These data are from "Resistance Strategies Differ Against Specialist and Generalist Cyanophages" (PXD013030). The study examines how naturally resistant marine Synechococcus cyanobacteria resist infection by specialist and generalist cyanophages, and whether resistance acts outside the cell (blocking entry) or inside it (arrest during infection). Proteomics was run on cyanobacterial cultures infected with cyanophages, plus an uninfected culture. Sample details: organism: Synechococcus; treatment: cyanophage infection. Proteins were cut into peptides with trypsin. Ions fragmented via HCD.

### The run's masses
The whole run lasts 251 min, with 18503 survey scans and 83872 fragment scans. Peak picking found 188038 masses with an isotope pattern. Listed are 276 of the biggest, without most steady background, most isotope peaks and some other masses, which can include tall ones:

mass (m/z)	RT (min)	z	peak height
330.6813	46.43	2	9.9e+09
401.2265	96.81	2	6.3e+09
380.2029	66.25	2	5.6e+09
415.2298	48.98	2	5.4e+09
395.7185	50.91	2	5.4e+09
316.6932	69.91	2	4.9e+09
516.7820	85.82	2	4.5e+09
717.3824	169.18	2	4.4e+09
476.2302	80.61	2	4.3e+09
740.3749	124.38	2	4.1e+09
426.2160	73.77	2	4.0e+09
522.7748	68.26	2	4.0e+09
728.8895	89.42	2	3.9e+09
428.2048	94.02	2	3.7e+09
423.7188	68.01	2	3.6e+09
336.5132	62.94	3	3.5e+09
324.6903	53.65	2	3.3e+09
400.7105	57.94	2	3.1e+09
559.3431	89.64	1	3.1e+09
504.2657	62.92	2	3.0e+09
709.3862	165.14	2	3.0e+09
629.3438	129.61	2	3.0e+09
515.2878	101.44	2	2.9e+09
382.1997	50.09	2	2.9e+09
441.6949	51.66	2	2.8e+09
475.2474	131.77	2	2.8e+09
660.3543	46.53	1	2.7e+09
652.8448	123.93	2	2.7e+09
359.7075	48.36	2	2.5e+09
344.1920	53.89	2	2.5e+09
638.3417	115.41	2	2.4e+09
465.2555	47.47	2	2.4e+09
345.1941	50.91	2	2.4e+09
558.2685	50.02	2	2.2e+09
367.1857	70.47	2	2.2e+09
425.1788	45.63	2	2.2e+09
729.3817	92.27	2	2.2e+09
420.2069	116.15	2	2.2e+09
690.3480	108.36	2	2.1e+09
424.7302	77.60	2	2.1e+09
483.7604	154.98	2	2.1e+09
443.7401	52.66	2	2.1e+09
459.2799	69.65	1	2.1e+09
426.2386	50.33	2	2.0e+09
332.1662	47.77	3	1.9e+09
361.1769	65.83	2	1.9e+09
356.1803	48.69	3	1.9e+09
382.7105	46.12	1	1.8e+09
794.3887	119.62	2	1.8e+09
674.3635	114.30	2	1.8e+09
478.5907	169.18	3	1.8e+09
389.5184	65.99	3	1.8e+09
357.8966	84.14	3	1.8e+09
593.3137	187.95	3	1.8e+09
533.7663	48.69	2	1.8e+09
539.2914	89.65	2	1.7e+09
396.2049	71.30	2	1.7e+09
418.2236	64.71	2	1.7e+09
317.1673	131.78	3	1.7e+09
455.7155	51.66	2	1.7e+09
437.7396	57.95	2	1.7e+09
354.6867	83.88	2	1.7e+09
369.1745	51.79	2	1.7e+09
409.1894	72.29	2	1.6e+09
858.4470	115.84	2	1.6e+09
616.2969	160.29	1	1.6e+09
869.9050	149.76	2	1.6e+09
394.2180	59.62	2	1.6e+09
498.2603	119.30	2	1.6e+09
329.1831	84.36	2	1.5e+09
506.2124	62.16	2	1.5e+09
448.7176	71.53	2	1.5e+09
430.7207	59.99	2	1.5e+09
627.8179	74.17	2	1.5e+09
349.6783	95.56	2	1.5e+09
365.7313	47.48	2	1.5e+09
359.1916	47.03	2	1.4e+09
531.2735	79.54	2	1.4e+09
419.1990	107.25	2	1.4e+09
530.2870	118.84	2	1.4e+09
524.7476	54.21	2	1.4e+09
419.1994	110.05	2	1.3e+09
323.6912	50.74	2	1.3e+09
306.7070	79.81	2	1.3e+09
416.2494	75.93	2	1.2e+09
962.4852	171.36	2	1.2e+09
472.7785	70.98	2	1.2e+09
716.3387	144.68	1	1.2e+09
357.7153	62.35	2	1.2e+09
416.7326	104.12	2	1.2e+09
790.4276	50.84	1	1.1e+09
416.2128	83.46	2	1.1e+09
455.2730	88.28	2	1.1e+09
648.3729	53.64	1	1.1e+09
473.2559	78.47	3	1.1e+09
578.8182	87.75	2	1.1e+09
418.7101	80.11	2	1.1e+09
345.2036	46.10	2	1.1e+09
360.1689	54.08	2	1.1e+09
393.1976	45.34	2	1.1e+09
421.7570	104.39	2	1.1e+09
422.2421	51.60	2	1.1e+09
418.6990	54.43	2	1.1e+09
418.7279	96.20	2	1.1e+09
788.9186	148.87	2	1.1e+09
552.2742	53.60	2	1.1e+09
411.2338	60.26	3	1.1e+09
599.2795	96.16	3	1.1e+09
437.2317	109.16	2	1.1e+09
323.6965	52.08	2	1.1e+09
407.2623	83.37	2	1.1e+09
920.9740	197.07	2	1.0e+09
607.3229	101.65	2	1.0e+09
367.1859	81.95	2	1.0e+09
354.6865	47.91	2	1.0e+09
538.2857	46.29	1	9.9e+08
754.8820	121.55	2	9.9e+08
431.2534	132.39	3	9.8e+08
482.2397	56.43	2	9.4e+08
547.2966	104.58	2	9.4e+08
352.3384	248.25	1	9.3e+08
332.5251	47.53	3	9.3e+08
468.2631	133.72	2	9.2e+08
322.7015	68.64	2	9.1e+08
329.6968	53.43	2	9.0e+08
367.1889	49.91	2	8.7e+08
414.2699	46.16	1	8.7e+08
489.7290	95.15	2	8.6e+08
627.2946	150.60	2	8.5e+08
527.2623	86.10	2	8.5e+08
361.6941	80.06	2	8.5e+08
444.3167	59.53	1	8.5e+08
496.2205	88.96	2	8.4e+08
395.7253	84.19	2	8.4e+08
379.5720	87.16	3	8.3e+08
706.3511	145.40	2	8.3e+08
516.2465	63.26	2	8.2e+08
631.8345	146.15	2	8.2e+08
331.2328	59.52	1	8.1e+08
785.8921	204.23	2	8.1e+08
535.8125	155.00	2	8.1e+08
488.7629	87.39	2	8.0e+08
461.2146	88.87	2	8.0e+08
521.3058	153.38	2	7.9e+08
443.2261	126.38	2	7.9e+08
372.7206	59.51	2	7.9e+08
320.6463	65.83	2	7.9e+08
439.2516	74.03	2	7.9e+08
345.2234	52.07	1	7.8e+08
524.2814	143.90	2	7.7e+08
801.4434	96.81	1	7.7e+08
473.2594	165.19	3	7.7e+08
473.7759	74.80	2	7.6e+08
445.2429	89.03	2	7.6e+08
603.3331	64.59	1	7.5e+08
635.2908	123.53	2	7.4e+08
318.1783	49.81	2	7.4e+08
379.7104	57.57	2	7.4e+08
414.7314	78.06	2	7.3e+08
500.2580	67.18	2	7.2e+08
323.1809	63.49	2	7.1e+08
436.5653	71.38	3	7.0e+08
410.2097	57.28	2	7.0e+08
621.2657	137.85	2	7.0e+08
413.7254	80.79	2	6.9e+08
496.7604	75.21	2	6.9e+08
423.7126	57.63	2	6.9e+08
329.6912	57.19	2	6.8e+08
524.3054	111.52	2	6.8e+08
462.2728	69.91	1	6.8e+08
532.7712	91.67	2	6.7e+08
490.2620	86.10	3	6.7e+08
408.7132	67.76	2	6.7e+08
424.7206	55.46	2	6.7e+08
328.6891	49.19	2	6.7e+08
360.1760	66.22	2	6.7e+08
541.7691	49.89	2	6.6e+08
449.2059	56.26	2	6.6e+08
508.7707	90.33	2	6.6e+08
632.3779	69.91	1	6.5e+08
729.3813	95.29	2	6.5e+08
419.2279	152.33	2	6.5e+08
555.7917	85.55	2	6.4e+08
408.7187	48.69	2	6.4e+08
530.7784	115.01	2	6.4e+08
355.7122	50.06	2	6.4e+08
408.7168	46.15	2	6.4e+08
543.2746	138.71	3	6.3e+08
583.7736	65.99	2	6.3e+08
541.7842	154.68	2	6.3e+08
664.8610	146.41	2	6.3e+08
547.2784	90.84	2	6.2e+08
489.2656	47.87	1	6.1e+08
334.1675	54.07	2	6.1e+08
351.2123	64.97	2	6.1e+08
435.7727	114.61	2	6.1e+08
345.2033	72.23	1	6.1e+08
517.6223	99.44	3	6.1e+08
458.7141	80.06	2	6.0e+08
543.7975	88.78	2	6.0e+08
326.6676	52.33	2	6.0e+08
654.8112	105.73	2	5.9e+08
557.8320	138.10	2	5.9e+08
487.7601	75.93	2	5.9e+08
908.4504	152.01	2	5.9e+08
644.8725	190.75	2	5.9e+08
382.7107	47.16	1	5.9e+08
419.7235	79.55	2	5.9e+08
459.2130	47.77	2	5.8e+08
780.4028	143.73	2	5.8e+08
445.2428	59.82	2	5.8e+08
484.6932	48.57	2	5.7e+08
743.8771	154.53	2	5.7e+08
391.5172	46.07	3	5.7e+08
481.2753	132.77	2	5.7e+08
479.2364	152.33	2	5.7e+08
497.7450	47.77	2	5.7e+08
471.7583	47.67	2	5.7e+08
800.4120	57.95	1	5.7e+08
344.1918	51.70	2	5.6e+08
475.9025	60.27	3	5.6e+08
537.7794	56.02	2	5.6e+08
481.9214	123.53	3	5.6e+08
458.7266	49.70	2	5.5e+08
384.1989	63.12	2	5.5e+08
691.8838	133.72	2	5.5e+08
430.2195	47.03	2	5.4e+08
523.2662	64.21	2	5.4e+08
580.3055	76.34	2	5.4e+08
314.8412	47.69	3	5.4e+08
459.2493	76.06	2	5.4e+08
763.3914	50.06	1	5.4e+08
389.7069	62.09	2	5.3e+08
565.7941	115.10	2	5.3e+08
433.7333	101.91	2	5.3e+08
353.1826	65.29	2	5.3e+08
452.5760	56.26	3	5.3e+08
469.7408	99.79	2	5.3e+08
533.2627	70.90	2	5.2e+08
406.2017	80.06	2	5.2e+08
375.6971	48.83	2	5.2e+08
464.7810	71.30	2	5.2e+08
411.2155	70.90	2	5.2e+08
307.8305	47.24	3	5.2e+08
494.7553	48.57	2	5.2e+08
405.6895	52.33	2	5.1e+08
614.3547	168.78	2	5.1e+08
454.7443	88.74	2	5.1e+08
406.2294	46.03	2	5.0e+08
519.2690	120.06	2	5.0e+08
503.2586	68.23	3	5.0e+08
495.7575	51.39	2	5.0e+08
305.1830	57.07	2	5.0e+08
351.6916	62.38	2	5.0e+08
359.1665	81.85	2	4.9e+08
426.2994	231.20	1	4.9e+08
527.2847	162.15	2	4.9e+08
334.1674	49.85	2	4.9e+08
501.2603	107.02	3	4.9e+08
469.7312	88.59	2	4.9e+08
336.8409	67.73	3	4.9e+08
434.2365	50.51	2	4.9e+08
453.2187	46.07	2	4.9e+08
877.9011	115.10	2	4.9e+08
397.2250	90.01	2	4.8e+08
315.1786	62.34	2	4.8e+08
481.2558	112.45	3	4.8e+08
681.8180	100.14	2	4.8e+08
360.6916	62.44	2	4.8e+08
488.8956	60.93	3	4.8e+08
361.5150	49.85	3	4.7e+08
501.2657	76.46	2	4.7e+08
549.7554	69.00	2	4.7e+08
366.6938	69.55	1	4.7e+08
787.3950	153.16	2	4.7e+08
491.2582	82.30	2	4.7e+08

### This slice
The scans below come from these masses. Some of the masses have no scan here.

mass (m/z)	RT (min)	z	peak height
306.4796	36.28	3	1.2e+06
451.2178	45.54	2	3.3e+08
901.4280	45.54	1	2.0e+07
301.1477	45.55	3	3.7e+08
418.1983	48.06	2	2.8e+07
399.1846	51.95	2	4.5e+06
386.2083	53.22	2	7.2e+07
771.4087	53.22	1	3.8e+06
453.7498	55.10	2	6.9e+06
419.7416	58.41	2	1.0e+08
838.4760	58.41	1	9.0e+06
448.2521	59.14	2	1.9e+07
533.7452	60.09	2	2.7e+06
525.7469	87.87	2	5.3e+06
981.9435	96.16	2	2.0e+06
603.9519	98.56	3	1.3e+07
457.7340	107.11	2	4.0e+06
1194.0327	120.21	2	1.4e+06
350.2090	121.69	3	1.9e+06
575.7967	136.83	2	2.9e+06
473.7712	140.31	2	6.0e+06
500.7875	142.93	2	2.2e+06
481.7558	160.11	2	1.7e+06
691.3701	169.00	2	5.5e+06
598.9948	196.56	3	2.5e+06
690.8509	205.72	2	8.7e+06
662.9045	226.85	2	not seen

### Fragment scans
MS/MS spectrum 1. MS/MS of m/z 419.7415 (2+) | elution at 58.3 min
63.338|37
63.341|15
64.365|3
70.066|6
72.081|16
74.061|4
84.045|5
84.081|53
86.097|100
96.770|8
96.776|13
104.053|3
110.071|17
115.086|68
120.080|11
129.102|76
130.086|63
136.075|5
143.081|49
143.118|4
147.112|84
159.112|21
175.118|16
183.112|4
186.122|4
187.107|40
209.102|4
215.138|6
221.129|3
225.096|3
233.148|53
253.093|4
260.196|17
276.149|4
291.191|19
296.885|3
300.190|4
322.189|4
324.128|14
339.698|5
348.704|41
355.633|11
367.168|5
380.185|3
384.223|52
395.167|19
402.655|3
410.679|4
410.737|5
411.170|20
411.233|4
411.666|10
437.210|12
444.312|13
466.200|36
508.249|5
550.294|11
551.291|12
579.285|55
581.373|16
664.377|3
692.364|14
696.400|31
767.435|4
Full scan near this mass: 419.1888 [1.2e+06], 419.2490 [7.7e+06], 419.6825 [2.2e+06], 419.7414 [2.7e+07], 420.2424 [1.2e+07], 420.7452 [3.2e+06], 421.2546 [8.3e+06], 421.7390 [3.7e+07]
Ranked matches: {"AADHALLK": "very high"}
Fragment ions: 86.10 -> imm(L/I) | 147.11 -> y1 | 129.10 -> y1-H2O | 115.09 -> a2 | 130.09 -> y1-NH3 | 579.29 -> b6 | 84.08 -> imm(K-NH3) | 384.22 -> y7++ | 143.08 -> b2 | 348.70 -> y6++ | 466.20 -> b5 | 696.40 -> y6 | 395.17 -> b4 | 291.19 -> y5++ | 260.20 -> y2 | 110.07 -> imm(H) | 581.37 -> y5 | 692.36 -> b7 | 324.13 -> internal-ADH | 444.31 -> y4 | 437.21 -> internal-DHAL | 551.29 -> a6 | 339.70 -> y6-H2O++ | 367.17 -> a4 | 410.74 -> prec-H2O++ | 209.10 -> internal-HA | 767.44 -> y7 | 253.09 -> internal-DH | 664.38 -> a7 | 225.10 -> internal-DH-CO

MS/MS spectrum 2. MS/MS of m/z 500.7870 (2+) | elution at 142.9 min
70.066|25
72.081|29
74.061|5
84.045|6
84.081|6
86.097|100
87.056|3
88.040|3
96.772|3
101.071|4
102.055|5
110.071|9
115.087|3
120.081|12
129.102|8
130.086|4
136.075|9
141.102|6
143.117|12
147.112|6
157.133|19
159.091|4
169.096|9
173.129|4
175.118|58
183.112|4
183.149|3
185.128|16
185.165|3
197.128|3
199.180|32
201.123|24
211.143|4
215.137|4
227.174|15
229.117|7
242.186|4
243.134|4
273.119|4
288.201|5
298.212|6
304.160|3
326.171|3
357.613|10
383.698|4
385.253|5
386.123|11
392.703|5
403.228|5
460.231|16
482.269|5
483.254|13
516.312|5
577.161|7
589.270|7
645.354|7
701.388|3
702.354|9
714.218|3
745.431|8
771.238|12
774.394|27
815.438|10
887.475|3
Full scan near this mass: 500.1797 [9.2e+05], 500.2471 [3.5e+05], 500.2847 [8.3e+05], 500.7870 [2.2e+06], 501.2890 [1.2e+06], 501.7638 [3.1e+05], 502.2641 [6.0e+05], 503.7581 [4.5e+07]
Ranked matches: {"IEILEDLR": "moderate"}
Fragment ions: 86.10 -> imm(L/I) | 175.12 -> y1 | 645.35 -> y5 | 84.05 -> imm(E-H2O) | 102.06 -> imm(E) | 403.23 -> y3 | 288.20 -> y2 | 215.14 -> a2 | 243.13 -> b2 | 88.04 -> imm(D) | 887.48 -> y7

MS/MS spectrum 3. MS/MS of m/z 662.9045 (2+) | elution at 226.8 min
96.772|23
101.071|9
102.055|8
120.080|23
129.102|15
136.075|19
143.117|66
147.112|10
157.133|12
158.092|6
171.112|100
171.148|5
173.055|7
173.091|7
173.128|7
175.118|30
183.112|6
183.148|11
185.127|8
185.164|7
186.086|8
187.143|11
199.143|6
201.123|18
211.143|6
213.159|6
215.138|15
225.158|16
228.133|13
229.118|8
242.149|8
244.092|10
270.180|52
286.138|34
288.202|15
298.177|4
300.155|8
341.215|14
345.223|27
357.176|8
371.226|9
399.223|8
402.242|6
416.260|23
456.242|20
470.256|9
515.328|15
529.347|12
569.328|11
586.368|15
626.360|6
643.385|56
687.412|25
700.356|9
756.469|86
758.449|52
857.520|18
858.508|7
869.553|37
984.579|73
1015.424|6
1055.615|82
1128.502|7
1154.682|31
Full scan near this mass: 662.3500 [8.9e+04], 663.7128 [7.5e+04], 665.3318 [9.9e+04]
Ranked matches: {"AVVADILNIAGIR": "high"}
Fragment ions: 171.11 -> b2 | 756.47 -> y7 | 1055.62 -> y10 | 984.58 -> y9 | 143.12 -> a2 | 643.39 -> y6 | 270.18 -> b3 | 869.55 -> y8 | 286.14 -> internal-VAD | 1154.68 -> y11 | 175.12 -> y1 | 345.22 -> y3 | 416.26 -> y4 | 456.24 -> b5 | 201.12 -> internal-DI-CO | 288.20 -> y2 | 341.22 -> b4 | 228.13 -> internal-LN | 529.35 -> y5 | 157.13 -> internal-IA-CO | 569.33 -> b6 | 300.16 -> internal-ADI | 229.12 -> internal-DI | 185.13 -> internal-IA | 399.22 -> internal-VADI | 242.15 -> internal-IAG | 158.09 -> y1-NH3 | 626.36 -> y6-NH3 | 199.14 -> internal-VV | 171.15 -> internal-VV-CO

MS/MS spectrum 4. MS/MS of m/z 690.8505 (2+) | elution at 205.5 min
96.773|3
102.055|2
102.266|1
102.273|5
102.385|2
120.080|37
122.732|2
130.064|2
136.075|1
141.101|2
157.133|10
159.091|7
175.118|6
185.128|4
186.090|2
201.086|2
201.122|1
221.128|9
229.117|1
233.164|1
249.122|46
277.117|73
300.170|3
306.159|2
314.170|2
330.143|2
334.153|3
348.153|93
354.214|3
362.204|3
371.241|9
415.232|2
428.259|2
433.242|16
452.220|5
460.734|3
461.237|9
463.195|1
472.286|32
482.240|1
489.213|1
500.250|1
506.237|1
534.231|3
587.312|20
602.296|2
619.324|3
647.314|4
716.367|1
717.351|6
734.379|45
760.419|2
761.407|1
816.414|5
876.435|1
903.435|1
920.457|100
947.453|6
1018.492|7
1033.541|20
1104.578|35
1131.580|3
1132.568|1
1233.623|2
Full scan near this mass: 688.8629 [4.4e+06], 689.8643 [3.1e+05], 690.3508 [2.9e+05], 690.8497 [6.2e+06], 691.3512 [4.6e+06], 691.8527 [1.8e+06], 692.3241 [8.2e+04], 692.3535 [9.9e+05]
Ranked matches: {"FEAIWFDTPVR": "very high"}
Fragment ions: 920.46 -> y7 | 348.15 -> b3 | 277.12 -> b2 | 249.12 -> a2 | 734.38 -> y6 | 120.08 -> imm(F) | 1104.58 -> y9 | 472.29 -> y4 | 587.31 -> y5 | 1033.54 -> y8 | 433.24 -> a4 | 157.13 -> internal-AI-CO | 461.24 -> b4 | 371.24 -> y3 | 159.09 -> imm(W) | 175.12 -> y1 | 717.35 -> y6-NH3 | 452.22 -> y7-NH3++ | 647.31 -> b5 | 185.13 -> internal-AI | 619.32 -> a5 | 460.73 -> y7++ | 300.17 -> internal-IW | 334.15 -> internal-WF | 354.21 -> y3-NH3 | 314.17 -> internal-EAI | 201.09 -> internal-EA | 306.16 -> internal-WF-CO | 330.14 -> b3-H2O | 102.06 -> imm(E) | 1233.62 -> y10 | 500.25 -> internal-EAIW | 903.44 -> y7-NH3 | 716.37 -> y6-H2O

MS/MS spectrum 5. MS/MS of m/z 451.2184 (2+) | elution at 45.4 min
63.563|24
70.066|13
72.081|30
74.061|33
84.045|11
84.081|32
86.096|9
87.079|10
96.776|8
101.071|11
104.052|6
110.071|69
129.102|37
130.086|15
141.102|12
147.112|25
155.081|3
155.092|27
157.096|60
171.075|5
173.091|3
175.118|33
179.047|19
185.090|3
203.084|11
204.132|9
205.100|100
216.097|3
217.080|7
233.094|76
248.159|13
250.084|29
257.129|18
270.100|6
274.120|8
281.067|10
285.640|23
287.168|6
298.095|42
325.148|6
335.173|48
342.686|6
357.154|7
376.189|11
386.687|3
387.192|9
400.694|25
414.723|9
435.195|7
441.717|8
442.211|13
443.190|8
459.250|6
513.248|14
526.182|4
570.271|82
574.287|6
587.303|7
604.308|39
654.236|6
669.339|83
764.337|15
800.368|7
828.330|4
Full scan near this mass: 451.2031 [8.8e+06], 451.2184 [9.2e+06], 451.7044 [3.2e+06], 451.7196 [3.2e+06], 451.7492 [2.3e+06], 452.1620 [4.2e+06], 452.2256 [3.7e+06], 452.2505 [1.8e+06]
Ranked matches: {"TMVGHNSR": "very high"}
Fragment ions: 205.10 -> a2 | 669.34 -> y6 | 570.27 -> y5 | 233.09 -> b2 | 110.07 -> imm(H) | 157.10 -> internal-VG | 335.17 -> y6++ | 129.10 -> internal-VG-CO | 74.06 -> a1 | 175.12 -> y1 | 72.08 -> imm(V) | 400.69 -> y7++ | 285.64 -> y5++ | 257.13 -> y4++ | 513.25 -> y4 | 442.21 -> prec-H2O++ | 376.19 -> y3 | 104.05 -> imm(M)

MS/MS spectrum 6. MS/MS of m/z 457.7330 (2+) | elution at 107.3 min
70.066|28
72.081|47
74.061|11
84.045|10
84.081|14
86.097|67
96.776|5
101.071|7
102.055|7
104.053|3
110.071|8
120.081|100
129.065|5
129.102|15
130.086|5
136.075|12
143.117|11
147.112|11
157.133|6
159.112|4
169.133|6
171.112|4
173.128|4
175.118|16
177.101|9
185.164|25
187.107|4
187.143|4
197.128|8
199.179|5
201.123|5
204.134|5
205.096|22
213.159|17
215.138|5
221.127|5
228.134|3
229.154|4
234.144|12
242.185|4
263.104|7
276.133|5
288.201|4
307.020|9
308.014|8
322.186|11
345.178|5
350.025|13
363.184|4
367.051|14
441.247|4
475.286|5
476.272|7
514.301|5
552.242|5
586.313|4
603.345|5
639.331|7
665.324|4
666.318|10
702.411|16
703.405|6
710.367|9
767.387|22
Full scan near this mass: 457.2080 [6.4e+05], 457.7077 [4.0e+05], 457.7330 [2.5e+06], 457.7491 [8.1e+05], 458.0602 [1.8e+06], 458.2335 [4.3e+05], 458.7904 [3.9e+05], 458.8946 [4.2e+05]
Ranked matches: {"FGAYLESK": "very high"}
Fragment ions: 120.08 -> imm(F) | 86.10 -> imm(L/I) | 767.39 -> y7 | 205.10 -> b2 | 129.10 -> y1-H2O | 84.08 -> imm(K-NH3) | 136.08 -> imm(Y) | 234.14 -> y2 | 147.11 -> y1 | 84.05 -> imm(E-H2O) | 177.10 -> a2 | 710.37 -> y6 | 476.27 -> y4 | 102.06 -> imm(E) | 639.33 -> y5 | 101.07 -> internal-GA-CO | 130.09 -> y1-NH3 | 276.13 -> b3 | 129.07 -> internal-GA | 345.18 -> y3-H2O | 363.18 -> y3

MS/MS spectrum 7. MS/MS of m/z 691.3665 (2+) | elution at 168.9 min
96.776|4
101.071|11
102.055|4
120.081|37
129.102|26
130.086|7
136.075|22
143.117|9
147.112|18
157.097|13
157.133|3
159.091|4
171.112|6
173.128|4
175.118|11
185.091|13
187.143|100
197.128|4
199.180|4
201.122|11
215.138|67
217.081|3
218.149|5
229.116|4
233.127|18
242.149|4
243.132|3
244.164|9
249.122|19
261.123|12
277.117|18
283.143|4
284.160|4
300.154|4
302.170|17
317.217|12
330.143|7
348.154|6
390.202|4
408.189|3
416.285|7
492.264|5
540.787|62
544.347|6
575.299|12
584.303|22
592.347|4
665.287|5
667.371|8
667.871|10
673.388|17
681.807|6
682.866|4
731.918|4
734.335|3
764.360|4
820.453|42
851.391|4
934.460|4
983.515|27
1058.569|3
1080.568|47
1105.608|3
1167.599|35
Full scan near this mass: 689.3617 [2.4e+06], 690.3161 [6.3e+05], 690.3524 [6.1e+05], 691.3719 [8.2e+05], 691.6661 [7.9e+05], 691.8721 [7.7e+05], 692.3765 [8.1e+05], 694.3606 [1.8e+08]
Ranked matches: {"TLSPYFEQVGLK": "very high"}
Fragment ions: 187.14 -> a2 | 215.14 -> b2 | 540.79 -> y9++ | 1080.57 -> y9 | 820.45 -> y7 | 120.08 -> imm(F) | 1167.60 -> y10 | 983.52 -> y8 | 129.10 -> y1-H2O | 136.08 -> imm(Y) | 584.30 -> y10++ | 249.12 -> internal-FE-CO | 233.13 -> internal-PY-CO | 277.12 -> internal-FE | 147.11 -> y1 | 302.17 -> b3 | 673.39 -> y6 | 185.09 -> internal-SP | 157.10 -> internal-VG | 575.30 -> y10-H2O++ | 317.22 -> y3 | 261.12 -> internal-PY | 101.07 -> imm(Q) | 201.12 -> internal-LS | 143.12 -> internal-GL-CO | 130.09 -> y1-NH3 | 330.14 -> internal-SPY-H2O | 416.29 -> y4 | 544.35 -> y5 | 348.15 -> internal-SPY | 171.11 -> internal-GL | 492.26 -> y8++ | 665.29 -> internal-PYFEQ | 764.36 -> internal-PYFEQV | 102.06 -> imm(E) | 284.16 -> b3-H2O | 173.13 -> internal-LS-CO | 197.13 -> b2-H2O | 408.19 -> internal-PYF

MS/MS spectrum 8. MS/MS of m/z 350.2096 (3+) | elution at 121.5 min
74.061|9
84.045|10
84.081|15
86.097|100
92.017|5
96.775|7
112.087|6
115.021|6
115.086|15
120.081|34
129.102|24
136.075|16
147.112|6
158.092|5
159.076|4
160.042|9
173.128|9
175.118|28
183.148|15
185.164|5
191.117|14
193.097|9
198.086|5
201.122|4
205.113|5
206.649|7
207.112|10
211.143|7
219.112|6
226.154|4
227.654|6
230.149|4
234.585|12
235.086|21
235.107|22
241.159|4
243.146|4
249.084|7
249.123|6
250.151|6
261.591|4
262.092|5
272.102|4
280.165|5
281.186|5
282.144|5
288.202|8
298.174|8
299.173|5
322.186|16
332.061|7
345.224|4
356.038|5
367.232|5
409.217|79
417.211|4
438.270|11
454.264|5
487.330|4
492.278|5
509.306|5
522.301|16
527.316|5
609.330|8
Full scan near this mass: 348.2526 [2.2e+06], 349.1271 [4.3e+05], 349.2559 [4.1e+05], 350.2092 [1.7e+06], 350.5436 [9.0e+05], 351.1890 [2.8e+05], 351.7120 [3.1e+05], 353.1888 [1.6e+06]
Ranked matches: {"TKPLSLSFR": "very high"}
Fragment ions: 86.10 -> imm(L/I) | 409.22 -> y3 | 120.08 -> imm(F) | 175.12 -> y1 | 235.11 -> internal-SF | 322.19 -> y2 | 522.30 -> y4 | 183.15 -> internal-PL-CO | 84.08 -> imm(K-NH3) | 207.11 -> internal-SF-CO | 173.13 -> internal-LS-CO | 74.06 -> a1 | 298.17 -> internal-PLS | 609.33 -> y5 | 211.14 -> internal-PL | 112.09 -> imm(R-NH3) | 509.31 -> b5-H2O | 280.17 -> internal-PLS-H2O | 527.32 -> b5 | 158.09 -> y1-NH3 | 205.11 -> y3++ | 230.15 -> b2 | 226.15 -> internal-KP | 201.12 -> internal-LS

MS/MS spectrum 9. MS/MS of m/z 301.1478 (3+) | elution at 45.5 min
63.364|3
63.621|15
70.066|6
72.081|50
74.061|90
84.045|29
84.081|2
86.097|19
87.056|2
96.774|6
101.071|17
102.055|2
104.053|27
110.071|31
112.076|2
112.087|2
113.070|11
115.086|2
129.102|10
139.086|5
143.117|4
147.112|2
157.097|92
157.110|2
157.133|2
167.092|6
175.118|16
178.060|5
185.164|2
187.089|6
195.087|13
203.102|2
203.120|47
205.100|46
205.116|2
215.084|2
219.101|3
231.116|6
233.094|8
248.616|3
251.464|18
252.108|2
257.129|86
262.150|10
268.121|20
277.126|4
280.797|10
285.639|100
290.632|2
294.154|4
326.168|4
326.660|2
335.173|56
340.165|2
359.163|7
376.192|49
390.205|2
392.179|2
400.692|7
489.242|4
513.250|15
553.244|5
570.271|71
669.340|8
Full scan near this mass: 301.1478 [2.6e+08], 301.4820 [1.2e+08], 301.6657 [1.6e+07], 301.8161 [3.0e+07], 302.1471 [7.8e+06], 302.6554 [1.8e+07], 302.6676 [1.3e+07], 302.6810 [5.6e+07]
The same neutral mass as scan 5, at another charge and at about the same time. The peaks in common include that scan's y3, y4, y4++, y5, y5++, y6, y6++ and y7++.
Ranked matches: {"TMVGHNSR": "very high"}
Fragment ions: 285.64 -> y5++ | 157.10 -> internal-VG | 74.06 -> a1 | 257.13 -> y4++ | 570.27 -> y5 | 335.17 -> y6++ | 72.08 -> imm(V) | 376.19 -> y3 | 203.12 -> internal-MV-CO | 205.10 -> a2 | 110.07 -> imm(H) | 104.05 -> imm(M) | 175.12 -> y1 | 513.25 -> y4 | 195.09 -> internal-GH | 262.15 -> y2 | 129.10 -> internal-VG-CO | 669.34 -> y6 | 233.09 -> b2 | 400.69 -> y7++ | 359.16 -> y3-NH3 | 231.12 -> internal-MV | 167.09 -> internal-GH-CO | 553.24 -> y5-NH3 | 277.13 -> y5-NH3++ | 294.15 -> internal-VGH | 326.17 -> y6-H2O++ | 248.62 -> y4-NH3++ | 326.66 -> y6-NH3++ | 252.11 -> internal-HN | 87.06 -> imm(N) | 112.09 -> imm(R-NH3) | 215.08 -> b2-H2O | 392.18 -> y7-NH3++

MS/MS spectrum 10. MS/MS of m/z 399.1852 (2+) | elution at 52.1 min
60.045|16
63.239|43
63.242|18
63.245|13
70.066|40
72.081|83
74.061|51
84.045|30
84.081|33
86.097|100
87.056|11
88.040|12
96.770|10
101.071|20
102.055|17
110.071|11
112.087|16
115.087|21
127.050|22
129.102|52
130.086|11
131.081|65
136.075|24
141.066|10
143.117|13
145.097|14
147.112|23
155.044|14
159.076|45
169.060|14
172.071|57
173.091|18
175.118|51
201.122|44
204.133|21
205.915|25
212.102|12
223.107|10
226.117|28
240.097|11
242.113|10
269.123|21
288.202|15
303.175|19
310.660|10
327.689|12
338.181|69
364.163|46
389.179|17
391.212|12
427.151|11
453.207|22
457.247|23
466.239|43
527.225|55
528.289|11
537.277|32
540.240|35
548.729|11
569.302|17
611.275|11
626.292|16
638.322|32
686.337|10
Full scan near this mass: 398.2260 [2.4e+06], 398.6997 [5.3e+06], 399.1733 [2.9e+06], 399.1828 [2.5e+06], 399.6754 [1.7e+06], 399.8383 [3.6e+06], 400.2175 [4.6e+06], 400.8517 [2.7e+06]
Ranked matches: {"GNVYC[+57.0215]GK": "very high"}
Fragment ions: 72.08 -> imm(V) | 172.07 -> b2 | 527.23 -> y4 | 129.10 -> y1-H2O | 364.16 -> y3 | 84.08 -> imm(K-NH3) | 136.08 -> imm(Y) | 147.11 -> y1 | 204.13 -> y2 | 626.29 -> y5 | 155.04 -> b2-NH3 | 87.06 -> imm(N) | 130.09 -> y1-NH3

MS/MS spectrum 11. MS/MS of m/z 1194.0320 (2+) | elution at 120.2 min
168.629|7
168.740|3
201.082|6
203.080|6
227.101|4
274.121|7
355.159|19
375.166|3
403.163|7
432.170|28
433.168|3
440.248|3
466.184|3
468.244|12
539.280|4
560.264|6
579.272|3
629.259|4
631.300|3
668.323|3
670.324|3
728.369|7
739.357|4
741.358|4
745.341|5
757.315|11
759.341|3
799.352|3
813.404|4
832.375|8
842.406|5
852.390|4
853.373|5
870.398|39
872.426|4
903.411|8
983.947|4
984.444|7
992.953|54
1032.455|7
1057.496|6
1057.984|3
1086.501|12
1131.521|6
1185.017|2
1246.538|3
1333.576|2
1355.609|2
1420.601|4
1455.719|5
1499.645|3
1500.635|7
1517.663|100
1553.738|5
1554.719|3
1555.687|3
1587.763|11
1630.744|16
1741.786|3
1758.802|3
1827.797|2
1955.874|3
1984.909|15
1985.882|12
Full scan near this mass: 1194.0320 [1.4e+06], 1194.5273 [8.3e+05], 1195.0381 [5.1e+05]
Ranked matches: {"AMAEPEQLPSSDVEASNAKPSND": "very high"}
Fragment ions: 1517.66 -> y15 | 992.95 -> y19++ | 870.40 -> b8 | 432.17 -> y4 | 355.16 -> internal-PEQ | 1630.74 -> y16 | 1984.91 -> y19 | 468.24 -> internal-PEQL | 757.32 -> b7 | 903.41 -> y9 | 832.38 -> y8 | 1500.64 -> y15-NH3 | 403.16 -> b4 | 1032.46 -> y10 | 984.44 -> y19-NH3++ | 274.12 -> b3 | 1131.52 -> y11 | 560.26 -> y5 | 842.41 -> a8 | 853.37 -> b8-NH3 | 745.34 -> y7 | 629.26 -> b6 | 1420.60 -> y14 | 852.39 -> b8-H2O | 983.95 -> y19-H2O++ | 227.10 -> internal-EP | 1499.65 -> y15-H2O | 631.30 -> y6 | 1246.54 -> y12 | 759.34 -> y15++ | 375.17 -> a4 | 1741.79 -> y17-NH3 | 1758.80 -> y17 | 1555.69 -> b15 | 1827.80 -> b18 | 1355.61 -> b13 | 1185.02 -> prec-H2O++ | 1333.58 -> y13

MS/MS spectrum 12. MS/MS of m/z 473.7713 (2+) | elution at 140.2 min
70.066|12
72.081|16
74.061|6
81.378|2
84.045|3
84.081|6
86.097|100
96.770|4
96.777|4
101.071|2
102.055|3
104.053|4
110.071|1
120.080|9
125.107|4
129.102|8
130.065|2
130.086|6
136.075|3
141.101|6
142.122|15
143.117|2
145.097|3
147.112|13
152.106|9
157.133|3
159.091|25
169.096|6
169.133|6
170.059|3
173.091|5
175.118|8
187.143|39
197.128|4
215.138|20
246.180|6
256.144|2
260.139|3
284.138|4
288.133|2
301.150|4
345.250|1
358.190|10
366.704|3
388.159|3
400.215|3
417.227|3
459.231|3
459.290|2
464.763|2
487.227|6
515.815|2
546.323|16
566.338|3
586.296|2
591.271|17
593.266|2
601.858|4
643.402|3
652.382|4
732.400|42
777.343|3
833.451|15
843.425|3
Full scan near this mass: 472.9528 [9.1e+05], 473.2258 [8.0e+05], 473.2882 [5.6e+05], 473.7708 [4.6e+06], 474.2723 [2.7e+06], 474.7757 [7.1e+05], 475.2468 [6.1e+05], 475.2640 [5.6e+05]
Ranked matches: {"LTWSNVVK": "very high"}
Fragment ions: 86.10 -> imm(L/I) | 732.40 -> y6 | 187.14 -> a2 | 159.09 -> imm(W) | 215.14 -> b2 | 546.32 -> y5 | 72.08 -> imm(V) | 833.45 -> y7 | 147.11 -> y1 | 358.19 -> y6-NH3++ | 129.10 -> y1-H2O | 74.06 -> imm(T) | 130.09 -> y1-NH3 | 487.23 -> internal-WSNV | 246.18 -> y2 | 84.08 -> imm(K-NH3) | 301.15 -> internal-SNV | 197.13 -> b2-H2O | 366.70 -> y6++ | 388.16 -> internal-WSN | 400.22 -> internal-SNVV | 417.23 -> y7++ | 260.14 -> internal-TW-CO | 459.29 -> y4 | 464.76 -> prec-H2O++ | 288.13 -> internal-TW | 345.25 -> y3

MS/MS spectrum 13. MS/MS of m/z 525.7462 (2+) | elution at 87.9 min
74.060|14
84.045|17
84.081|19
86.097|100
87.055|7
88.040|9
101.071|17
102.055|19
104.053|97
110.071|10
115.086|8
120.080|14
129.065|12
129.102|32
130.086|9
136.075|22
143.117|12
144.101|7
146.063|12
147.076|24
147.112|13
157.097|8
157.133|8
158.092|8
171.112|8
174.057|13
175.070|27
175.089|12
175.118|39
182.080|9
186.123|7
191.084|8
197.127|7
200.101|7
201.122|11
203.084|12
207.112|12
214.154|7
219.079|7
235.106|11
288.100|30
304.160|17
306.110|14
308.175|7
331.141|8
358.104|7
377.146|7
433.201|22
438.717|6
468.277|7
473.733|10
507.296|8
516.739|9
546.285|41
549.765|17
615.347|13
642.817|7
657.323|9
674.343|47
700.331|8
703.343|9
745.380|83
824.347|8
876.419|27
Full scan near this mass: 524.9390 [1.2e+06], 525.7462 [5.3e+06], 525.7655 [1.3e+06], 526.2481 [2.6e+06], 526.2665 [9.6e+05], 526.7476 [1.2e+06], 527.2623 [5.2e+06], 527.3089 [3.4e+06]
Ranked matches: {"SSMAQLEER": "very high"}
Fragment ions: 86.10 -> imm(L/I) | 104.05 -> imm(M) | 745.38 -> y6 | 674.34 -> y5 | 546.29 -> y4 | 175.12 -> y1 | 288.10 -> b3-H2O | 175.07 -> b2 | 876.42 -> y7 | 147.08 -> a2 | 433.20 -> y3 | 102.06 -> imm(E) | 101.07 -> imm(Q) | 84.05 -> imm(E-H2O) | 304.16 -> y2 | 306.11 -> b3 | 175.09 -> internal-MA-CO | 203.08 -> internal-MA | 516.74 -> prec-H2O++ | 657.32 -> y5-NH3 | 191.08 -> internal-SM-CO | 331.14 -> internal-MAQ | 158.09 -> y1-NH3 | 200.10 -> internal-AQ | 377.15 -> b4 | 219.08 -> internal-SM | 438.72 -> y7++

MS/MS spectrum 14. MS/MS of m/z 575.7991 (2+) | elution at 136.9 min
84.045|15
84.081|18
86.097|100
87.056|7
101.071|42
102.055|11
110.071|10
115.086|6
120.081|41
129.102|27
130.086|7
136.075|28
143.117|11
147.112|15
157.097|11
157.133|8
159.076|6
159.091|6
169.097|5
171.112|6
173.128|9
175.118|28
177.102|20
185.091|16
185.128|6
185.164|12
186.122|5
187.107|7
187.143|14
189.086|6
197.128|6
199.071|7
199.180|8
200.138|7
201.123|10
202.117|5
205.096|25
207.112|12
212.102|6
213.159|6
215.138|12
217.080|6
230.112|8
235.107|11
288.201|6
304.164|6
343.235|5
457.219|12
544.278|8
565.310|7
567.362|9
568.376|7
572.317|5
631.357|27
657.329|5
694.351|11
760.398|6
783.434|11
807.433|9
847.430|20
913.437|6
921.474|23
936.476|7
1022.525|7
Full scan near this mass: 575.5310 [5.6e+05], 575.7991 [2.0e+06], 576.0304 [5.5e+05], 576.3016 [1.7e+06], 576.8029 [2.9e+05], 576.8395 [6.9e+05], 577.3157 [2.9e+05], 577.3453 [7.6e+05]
Ranked matches: {"GFVSEPLM[+15.9949]VR": "very high"}
Fragment ions: 86.10 -> imm(L/I) | 120.08 -> imm(F) | 175.12 -> y1 | 631.36 -> y5 | 205.10 -> b2 | 177.10 -> a2 | 847.43 -> y7 | 84.05 -> imm(E-H2O) | 783.43 -> y7-CH4SO | 102.06 -> imm(E) | 567.36 -> y5-CH4SO | 760.40 -> y6 | 304.16 -> b3

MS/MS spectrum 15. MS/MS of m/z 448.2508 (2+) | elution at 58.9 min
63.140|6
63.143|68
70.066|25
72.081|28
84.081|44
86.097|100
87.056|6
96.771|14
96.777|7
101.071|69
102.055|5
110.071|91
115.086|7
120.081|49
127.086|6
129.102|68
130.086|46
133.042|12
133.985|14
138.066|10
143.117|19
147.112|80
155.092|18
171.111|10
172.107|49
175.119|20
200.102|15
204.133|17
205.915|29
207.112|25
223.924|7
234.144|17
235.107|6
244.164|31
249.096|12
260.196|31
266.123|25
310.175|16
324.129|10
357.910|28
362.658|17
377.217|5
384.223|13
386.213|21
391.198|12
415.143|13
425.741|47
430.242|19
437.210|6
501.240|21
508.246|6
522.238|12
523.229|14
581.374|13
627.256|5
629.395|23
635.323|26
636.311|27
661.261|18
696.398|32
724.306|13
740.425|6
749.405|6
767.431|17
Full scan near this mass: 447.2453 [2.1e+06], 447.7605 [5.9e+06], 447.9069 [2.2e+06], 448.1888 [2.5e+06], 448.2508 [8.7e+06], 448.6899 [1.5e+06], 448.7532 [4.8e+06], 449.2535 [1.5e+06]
Relative to scan 1, the neutral mass is about 57.02 Da heavier. The peaks in common include that scan's y1, y2, y5, y6, y7 and y7++. Shifted by that mass: that scan's b2 to 200.10, b5 to 523.23, b6 to 636.31.
Ranked matches: {"[+57.0215]-AADHALLK": "high"}
Fragment ions: 86.10 -> imm(L/I) | 110.07 -> imm(H) | 147.11 -> y1 | 101.07 -> a1 | 129.10 -> y1-H2O | 172.11 -> a2 | 130.09 -> y1-NH3 | 84.08 -> imm(K-NH3) | 696.40 -> y6 | 260.20 -> y2 | 636.31 -> b6 | 767.43 -> y7 | 200.10 -> b2 | 523.23 -> b5 | 384.22 -> y7++ | 581.37 -> y5 | 324.13 -> internal-ADH | 437.21 -> internal-DHAL

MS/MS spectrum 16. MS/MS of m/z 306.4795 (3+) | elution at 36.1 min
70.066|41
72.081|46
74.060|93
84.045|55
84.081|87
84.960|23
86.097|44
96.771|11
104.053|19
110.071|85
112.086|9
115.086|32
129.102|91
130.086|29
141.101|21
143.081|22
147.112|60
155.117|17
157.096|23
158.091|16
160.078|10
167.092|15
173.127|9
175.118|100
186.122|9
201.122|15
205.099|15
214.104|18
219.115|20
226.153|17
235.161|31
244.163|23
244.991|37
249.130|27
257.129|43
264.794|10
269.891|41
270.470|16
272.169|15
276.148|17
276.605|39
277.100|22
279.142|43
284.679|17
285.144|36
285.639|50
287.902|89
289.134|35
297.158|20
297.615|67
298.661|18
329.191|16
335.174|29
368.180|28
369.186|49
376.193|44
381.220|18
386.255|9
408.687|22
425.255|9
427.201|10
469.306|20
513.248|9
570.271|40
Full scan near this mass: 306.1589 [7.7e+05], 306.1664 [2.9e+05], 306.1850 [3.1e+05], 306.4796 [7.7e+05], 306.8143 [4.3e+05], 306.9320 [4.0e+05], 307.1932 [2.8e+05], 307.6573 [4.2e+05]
Against scan 5, this peptide measures about 15.99 Da heavier. The peaks in common include that scan's y1, y3, y4, y4++, y5, y5++ and y6++. Moved by the same mass, divided by the ion's charge: scan 5's y7++ to 408.69.
Ranked matches: {"TM[+15.9949]VGHNSR": "very high"}
Fragment ions: 175.12 -> y1 | 74.06 -> a1 | 110.07 -> imm(H) | 285.64 -> y5++ | 72.08 -> imm(V) | 376.19 -> y3 | 257.13 -> y4++ | 570.27 -> y5 | 285.14 -> prec-CH4SO+++ | 335.17 -> y6++ | 408.69 -> y7++ | 104.05 -> imm(M) | 158.09 -> y1-NH3 | 112.09 -> imm(R-NH3) | 513.25 -> y4

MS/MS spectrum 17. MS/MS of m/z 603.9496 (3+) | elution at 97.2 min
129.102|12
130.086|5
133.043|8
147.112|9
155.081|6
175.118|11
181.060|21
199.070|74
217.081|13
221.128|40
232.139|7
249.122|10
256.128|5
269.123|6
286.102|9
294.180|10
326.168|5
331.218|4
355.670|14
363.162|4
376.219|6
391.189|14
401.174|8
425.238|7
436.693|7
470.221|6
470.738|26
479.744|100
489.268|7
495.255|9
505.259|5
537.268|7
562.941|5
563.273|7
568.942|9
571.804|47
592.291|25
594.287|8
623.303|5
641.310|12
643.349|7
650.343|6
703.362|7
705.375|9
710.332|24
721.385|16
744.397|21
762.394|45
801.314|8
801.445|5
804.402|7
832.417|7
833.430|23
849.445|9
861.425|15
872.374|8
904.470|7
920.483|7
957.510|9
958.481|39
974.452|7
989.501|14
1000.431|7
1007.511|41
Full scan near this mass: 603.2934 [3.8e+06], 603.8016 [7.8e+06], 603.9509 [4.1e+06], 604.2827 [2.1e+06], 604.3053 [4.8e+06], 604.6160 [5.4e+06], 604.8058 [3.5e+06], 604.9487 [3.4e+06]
Ranked matches: {"AC[+57.0215]APRDMSAQALNEFK isolated at M+1": "high"}
Fragment ions: 1007.51 -> y9 | 721.39 -> y6 | 989.50 -> y9-H2O | 129.10 -> y1-H2O | 294.18 -> y2 | 495.26 -> y9-H2O++ | 147.11 -> y1 | 849.45 -> y7 | 133.04 -> imm(C(cam)) | 920.48 -> y8 | 537.27 -> y4 | 832.42 -> y7-NH3 | 650.34 -> y5 | 130.09 -> y1-NH3

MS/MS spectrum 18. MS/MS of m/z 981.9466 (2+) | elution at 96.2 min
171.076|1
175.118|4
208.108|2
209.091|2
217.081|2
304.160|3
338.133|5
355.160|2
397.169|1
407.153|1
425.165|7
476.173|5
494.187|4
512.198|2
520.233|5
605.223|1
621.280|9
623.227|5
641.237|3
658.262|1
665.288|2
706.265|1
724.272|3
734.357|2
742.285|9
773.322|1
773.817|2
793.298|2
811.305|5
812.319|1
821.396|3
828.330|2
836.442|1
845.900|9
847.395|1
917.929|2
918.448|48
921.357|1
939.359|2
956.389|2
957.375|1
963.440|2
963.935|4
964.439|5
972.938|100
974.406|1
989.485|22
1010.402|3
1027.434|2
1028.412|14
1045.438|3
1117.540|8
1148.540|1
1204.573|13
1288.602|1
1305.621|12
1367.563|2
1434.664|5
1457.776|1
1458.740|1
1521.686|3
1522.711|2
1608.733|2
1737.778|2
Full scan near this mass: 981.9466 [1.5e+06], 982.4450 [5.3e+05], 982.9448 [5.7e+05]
Ranked matches: {"QPESSETSQAPSLTSEER": "very high"}
Fragment ions: 972.94 -> prec-H2O++ | 918.45 -> y8 | 989.49 -> y9 | 1028.41 -> b10-NH3 | 1204.57 -> y11 | 1305.62 -> y12 | 621.28 -> y5 | 742.29 -> b7-NH3 | 1117.54 -> y10 | 425.17 -> b4-NH3 | 520.23 -> y4 | 338.13 -> b3-NH3 | 1434.66 -> y13 | 175.12 -> y1 | 304.16 -> y2 | 1521.69 -> y14 | 821.40 -> y7 | 641.24 -> b6-NH3 | 1045.44 -> b10 | 1608.73 -> y15 | 1737.78 -> y16 | 734.36 -> y6 | 355.16 -> b3 | 208.11 -> b2-H2O | 1027.43 -> b10-H2O | 209.09 -> b2-NH3 | 956.39 -> b9-H2O | 828.33 -> b8-H2O | 512.20 -> b5-NH3 | 217.08 -> internal-ES | 957.38 -> b9-NH3 | 1288.60 -> y12-NH3 | 658.26 -> b6 | 974.41 -> b9

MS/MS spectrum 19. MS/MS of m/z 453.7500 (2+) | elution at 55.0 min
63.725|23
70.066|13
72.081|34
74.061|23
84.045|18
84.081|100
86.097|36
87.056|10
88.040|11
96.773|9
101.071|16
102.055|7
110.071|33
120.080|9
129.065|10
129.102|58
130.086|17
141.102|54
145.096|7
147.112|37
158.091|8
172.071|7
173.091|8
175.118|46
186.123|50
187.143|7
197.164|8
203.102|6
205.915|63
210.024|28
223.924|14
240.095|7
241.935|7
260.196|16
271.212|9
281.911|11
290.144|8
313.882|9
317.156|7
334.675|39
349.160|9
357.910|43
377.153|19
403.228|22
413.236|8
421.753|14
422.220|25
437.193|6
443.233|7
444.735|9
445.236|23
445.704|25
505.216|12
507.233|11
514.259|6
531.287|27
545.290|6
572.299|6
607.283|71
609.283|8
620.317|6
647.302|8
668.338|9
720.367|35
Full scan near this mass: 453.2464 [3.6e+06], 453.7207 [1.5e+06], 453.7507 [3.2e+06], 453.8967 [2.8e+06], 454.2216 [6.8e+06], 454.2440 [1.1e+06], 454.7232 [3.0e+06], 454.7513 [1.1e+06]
Ranked matches: {"KIM[+15.9949]EEIK": "low"}
Fragment ions: 84.08 -> imm(K-NH3) | 129.10 -> y1-H2O | 147.11 -> y1 | 86.10 -> imm(L/I) | 445.24 -> prec-NH3++ | 84.05 -> imm(E-H2O) | 130.09 -> y1-NH3 | 260.20 -> y2 | 421.75 -> prec-CH4SO++ | 647.30 -> b5 | 102.06 -> imm(E)

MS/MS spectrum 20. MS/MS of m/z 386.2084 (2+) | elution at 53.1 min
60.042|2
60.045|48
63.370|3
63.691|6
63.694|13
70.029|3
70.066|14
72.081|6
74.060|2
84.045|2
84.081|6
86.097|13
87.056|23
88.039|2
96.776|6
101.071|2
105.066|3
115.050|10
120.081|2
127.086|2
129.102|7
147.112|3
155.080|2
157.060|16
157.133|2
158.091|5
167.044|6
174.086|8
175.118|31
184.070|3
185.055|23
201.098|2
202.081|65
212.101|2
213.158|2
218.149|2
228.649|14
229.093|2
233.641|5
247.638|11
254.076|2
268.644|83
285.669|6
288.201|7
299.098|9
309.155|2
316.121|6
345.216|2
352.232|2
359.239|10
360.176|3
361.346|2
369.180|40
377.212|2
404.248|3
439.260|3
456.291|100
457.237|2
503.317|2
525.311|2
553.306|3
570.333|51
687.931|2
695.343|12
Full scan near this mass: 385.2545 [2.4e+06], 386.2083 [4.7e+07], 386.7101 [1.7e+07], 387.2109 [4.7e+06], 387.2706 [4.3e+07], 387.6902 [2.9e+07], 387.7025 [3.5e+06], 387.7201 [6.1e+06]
Ranked matches: {"SNNPALR": "very high"}
Fragment ions: 456.29 -> y4 | 202.08 -> b2 | 570.33 -> y5 | 60.05 -> a1 | 175.12 -> y1 | 185.06 -> b2-NH3 | 87.06 -> imm(N) | 228.65 -> y4++ | 70.07 -> imm(P) | 86.10 -> imm(L/I) | 359.24 -> y3 | 299.10 -> b3-NH3 | 174.09 -> a2 | 288.20 -> y2 | 285.67 -> y5++ | 316.12 -> b3 | 158.09 -> y1-NH3 | 553.31 -> y5-NH3 | 439.26 -> y4-NH3 | 184.07 -> b2-H2O | 229.09 -> internal-NN | 201.10 -> internal-NN-CO | 212.10 -> internal-NP

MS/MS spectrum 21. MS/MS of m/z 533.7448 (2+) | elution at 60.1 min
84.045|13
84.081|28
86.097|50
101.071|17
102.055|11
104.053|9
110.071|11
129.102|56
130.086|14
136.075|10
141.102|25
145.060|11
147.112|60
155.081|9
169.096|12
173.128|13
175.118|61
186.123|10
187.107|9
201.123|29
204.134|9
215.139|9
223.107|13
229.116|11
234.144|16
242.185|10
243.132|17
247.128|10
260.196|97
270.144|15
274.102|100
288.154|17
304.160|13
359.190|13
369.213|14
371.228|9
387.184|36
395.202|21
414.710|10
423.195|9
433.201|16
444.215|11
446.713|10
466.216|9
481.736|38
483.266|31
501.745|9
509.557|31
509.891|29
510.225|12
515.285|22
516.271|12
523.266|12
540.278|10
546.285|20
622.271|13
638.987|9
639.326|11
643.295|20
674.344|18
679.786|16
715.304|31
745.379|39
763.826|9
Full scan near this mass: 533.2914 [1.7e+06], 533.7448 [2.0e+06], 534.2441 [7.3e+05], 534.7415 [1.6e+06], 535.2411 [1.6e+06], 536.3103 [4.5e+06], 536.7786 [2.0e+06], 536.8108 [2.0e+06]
Against scan 13, this peptide measures about 16.00 Da heavier. Recurring here: scan 13's y1, y2, y3, y4, y5 and y6. Moved by the same mass, divided by the ion's charge: scan 13's y7++ to 446.71.
Ranked matches: {"SSM[+15.9949]AQLEER": "very high"}
Fragment ions: 175.12 -> y1 | 86.10 -> imm(L/I) | 745.38 -> y6 | 546.29 -> y4 | 674.34 -> y5 | 101.07 -> imm(Q) | 433.20 -> y3 | 84.05 -> imm(E-H2O) | 304.16 -> y2 | 102.06 -> imm(E) | 414.71 -> y7-CH4SO++ | 446.71 -> y7++ | 501.75 -> prec-CH4SO++ | 104.05 -> imm(M)

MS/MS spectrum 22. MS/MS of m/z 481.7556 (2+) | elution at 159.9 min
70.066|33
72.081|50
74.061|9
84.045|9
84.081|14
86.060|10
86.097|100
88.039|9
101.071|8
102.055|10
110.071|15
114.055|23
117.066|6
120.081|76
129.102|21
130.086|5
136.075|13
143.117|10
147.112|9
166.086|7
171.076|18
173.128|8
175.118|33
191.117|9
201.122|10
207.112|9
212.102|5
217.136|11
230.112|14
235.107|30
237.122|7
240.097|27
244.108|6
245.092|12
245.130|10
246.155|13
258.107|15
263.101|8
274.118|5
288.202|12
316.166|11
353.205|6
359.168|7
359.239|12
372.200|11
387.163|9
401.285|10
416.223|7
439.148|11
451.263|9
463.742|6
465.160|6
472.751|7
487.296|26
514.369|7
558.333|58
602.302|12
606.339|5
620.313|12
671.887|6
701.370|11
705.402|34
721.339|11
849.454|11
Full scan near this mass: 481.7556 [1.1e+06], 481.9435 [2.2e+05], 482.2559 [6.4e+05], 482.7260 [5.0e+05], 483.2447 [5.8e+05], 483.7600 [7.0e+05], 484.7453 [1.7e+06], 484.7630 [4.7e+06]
Ranked matches: {"[+42.0106]-AGSFAQLAR": "very high"}
Fragment ions: 86.10 -> imm(L/I) | 120.08 -> imm(F) | 558.33 -> y5 | 705.40 -> y6 | 175.12 -> y1 | 235.11 -> internal-SF | 240.10 -> b3-H2O | 487.30 -> y4 | 114.06 -> b1 | 171.08 -> b2 | 258.11 -> b3 | 230.11 -> a3 | 246.16 -> y2 | 359.24 -> y3 | 849.45 -> y8 | 86.06 -> a1 | 84.05 -> imm(Q-NH3) | 207.11 -> internal-SF-CO | 387.16 -> b4-H2O | 101.07 -> imm(Q) | 416.22 -> y8-H2O++ | 472.75 -> prec-H2O++ | 353.21 -> y6++

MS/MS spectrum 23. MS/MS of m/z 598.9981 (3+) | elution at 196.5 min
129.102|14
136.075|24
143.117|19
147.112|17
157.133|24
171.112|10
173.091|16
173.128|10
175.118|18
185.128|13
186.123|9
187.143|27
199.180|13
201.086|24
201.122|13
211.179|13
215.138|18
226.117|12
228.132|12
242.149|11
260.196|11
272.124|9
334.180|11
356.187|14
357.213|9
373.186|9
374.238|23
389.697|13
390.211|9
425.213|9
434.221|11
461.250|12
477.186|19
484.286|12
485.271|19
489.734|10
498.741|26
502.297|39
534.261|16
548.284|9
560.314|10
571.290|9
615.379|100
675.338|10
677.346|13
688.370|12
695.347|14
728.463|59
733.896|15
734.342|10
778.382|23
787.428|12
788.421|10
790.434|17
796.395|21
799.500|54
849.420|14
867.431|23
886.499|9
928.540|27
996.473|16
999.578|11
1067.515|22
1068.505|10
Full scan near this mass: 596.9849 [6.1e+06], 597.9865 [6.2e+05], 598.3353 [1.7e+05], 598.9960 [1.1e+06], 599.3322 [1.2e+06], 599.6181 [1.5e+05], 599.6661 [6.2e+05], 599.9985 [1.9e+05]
Ranked matches: {"FGK[+57.0215]ASFTAEALLQNLK": "low", "[+57.0215]-FGKASFTAEALLQNLK": "very low"}
Fragment ions, assuming the first: 615.38 -> y5 | 728.46 -> y6 | 799.50 -> y7 | 502.30 -> y4 | 928.54 -> y8 | 498.74 -> b9++ | 157.13 -> internal-AL-CO | 201.09 -> internal-AE | 867.43 -> b8 | 374.24 -> y3 | 778.38 -> b7-H2O | 1067.52 -> b10 | 796.40 -> b7 | 485.27 -> y4-NH3 | 147.11 -> y1 | 534.26 -> b10++ | 173.09 -> internal-TA | 996.47 -> b9 | 695.35 -> b6 | 129.10 -> y1-H2O | 849.42 -> b8-H2O | 185.13 -> internal-AL | 389.70 -> b7-H2O++ | 787.43 -> y14-NH3++ | 228.13 -> internal-NL | 484.29 -> y4-H2O | 461.25 -> b4 | 260.20 -> y2 | 999.58 -> y9 | 242.15 -> internal-LQ | 434.22 -> b8++ | 489.73 -> b9-H2O++ | 425.21 -> b8-H2O++ | 548.28 -> b5 | 390.21 -> b3 | 373.19 -> b3-NH3 | 357.21 -> y3-NH3 | 272.12 -> internal-AEA

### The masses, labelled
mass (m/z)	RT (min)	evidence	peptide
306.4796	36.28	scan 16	TM[+15.9949]VGHNSR
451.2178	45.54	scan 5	TMVGHNSR
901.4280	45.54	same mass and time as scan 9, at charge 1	TMVGHNSR
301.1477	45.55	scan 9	TMVGHNSR
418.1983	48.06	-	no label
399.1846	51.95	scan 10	GNVYC[+57.0215]GK
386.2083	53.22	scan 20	SNNPALR
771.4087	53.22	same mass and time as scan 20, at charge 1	SNNPALR
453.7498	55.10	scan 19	KIM[+15.9949]EEIK (uncertain)
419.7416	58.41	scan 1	AADHALLK
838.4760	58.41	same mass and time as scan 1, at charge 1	AADHALLK
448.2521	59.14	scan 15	[+57.0215]-AADHALLK
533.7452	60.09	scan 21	SSM[+15.9949]AQLEER
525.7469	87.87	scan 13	SSMAQLEER
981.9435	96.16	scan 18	QPESSETSQAPSLTSEER
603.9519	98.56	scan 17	AC[+57.0215]APRDMSAQALNEFK isolated at M+1
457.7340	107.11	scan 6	FGAYLESK
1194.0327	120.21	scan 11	AMAEPEQLPSSDVEASNAKPSND
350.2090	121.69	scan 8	TKPLSLSFR
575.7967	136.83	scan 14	GFVSEPLM[+15.9949]VR
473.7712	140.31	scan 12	LTWSNVVK
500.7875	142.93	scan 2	IEILEDLR (uncertain)
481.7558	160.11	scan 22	[+42.0106]-AGSFAQLAR
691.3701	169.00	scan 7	TLSPYFEQVGLK
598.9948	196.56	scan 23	FGK[+57.0215]ASFTAEALLQNLK (uncertain)
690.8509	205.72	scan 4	FEAIWFDTPVR
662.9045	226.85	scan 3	AVVADILNIAGIR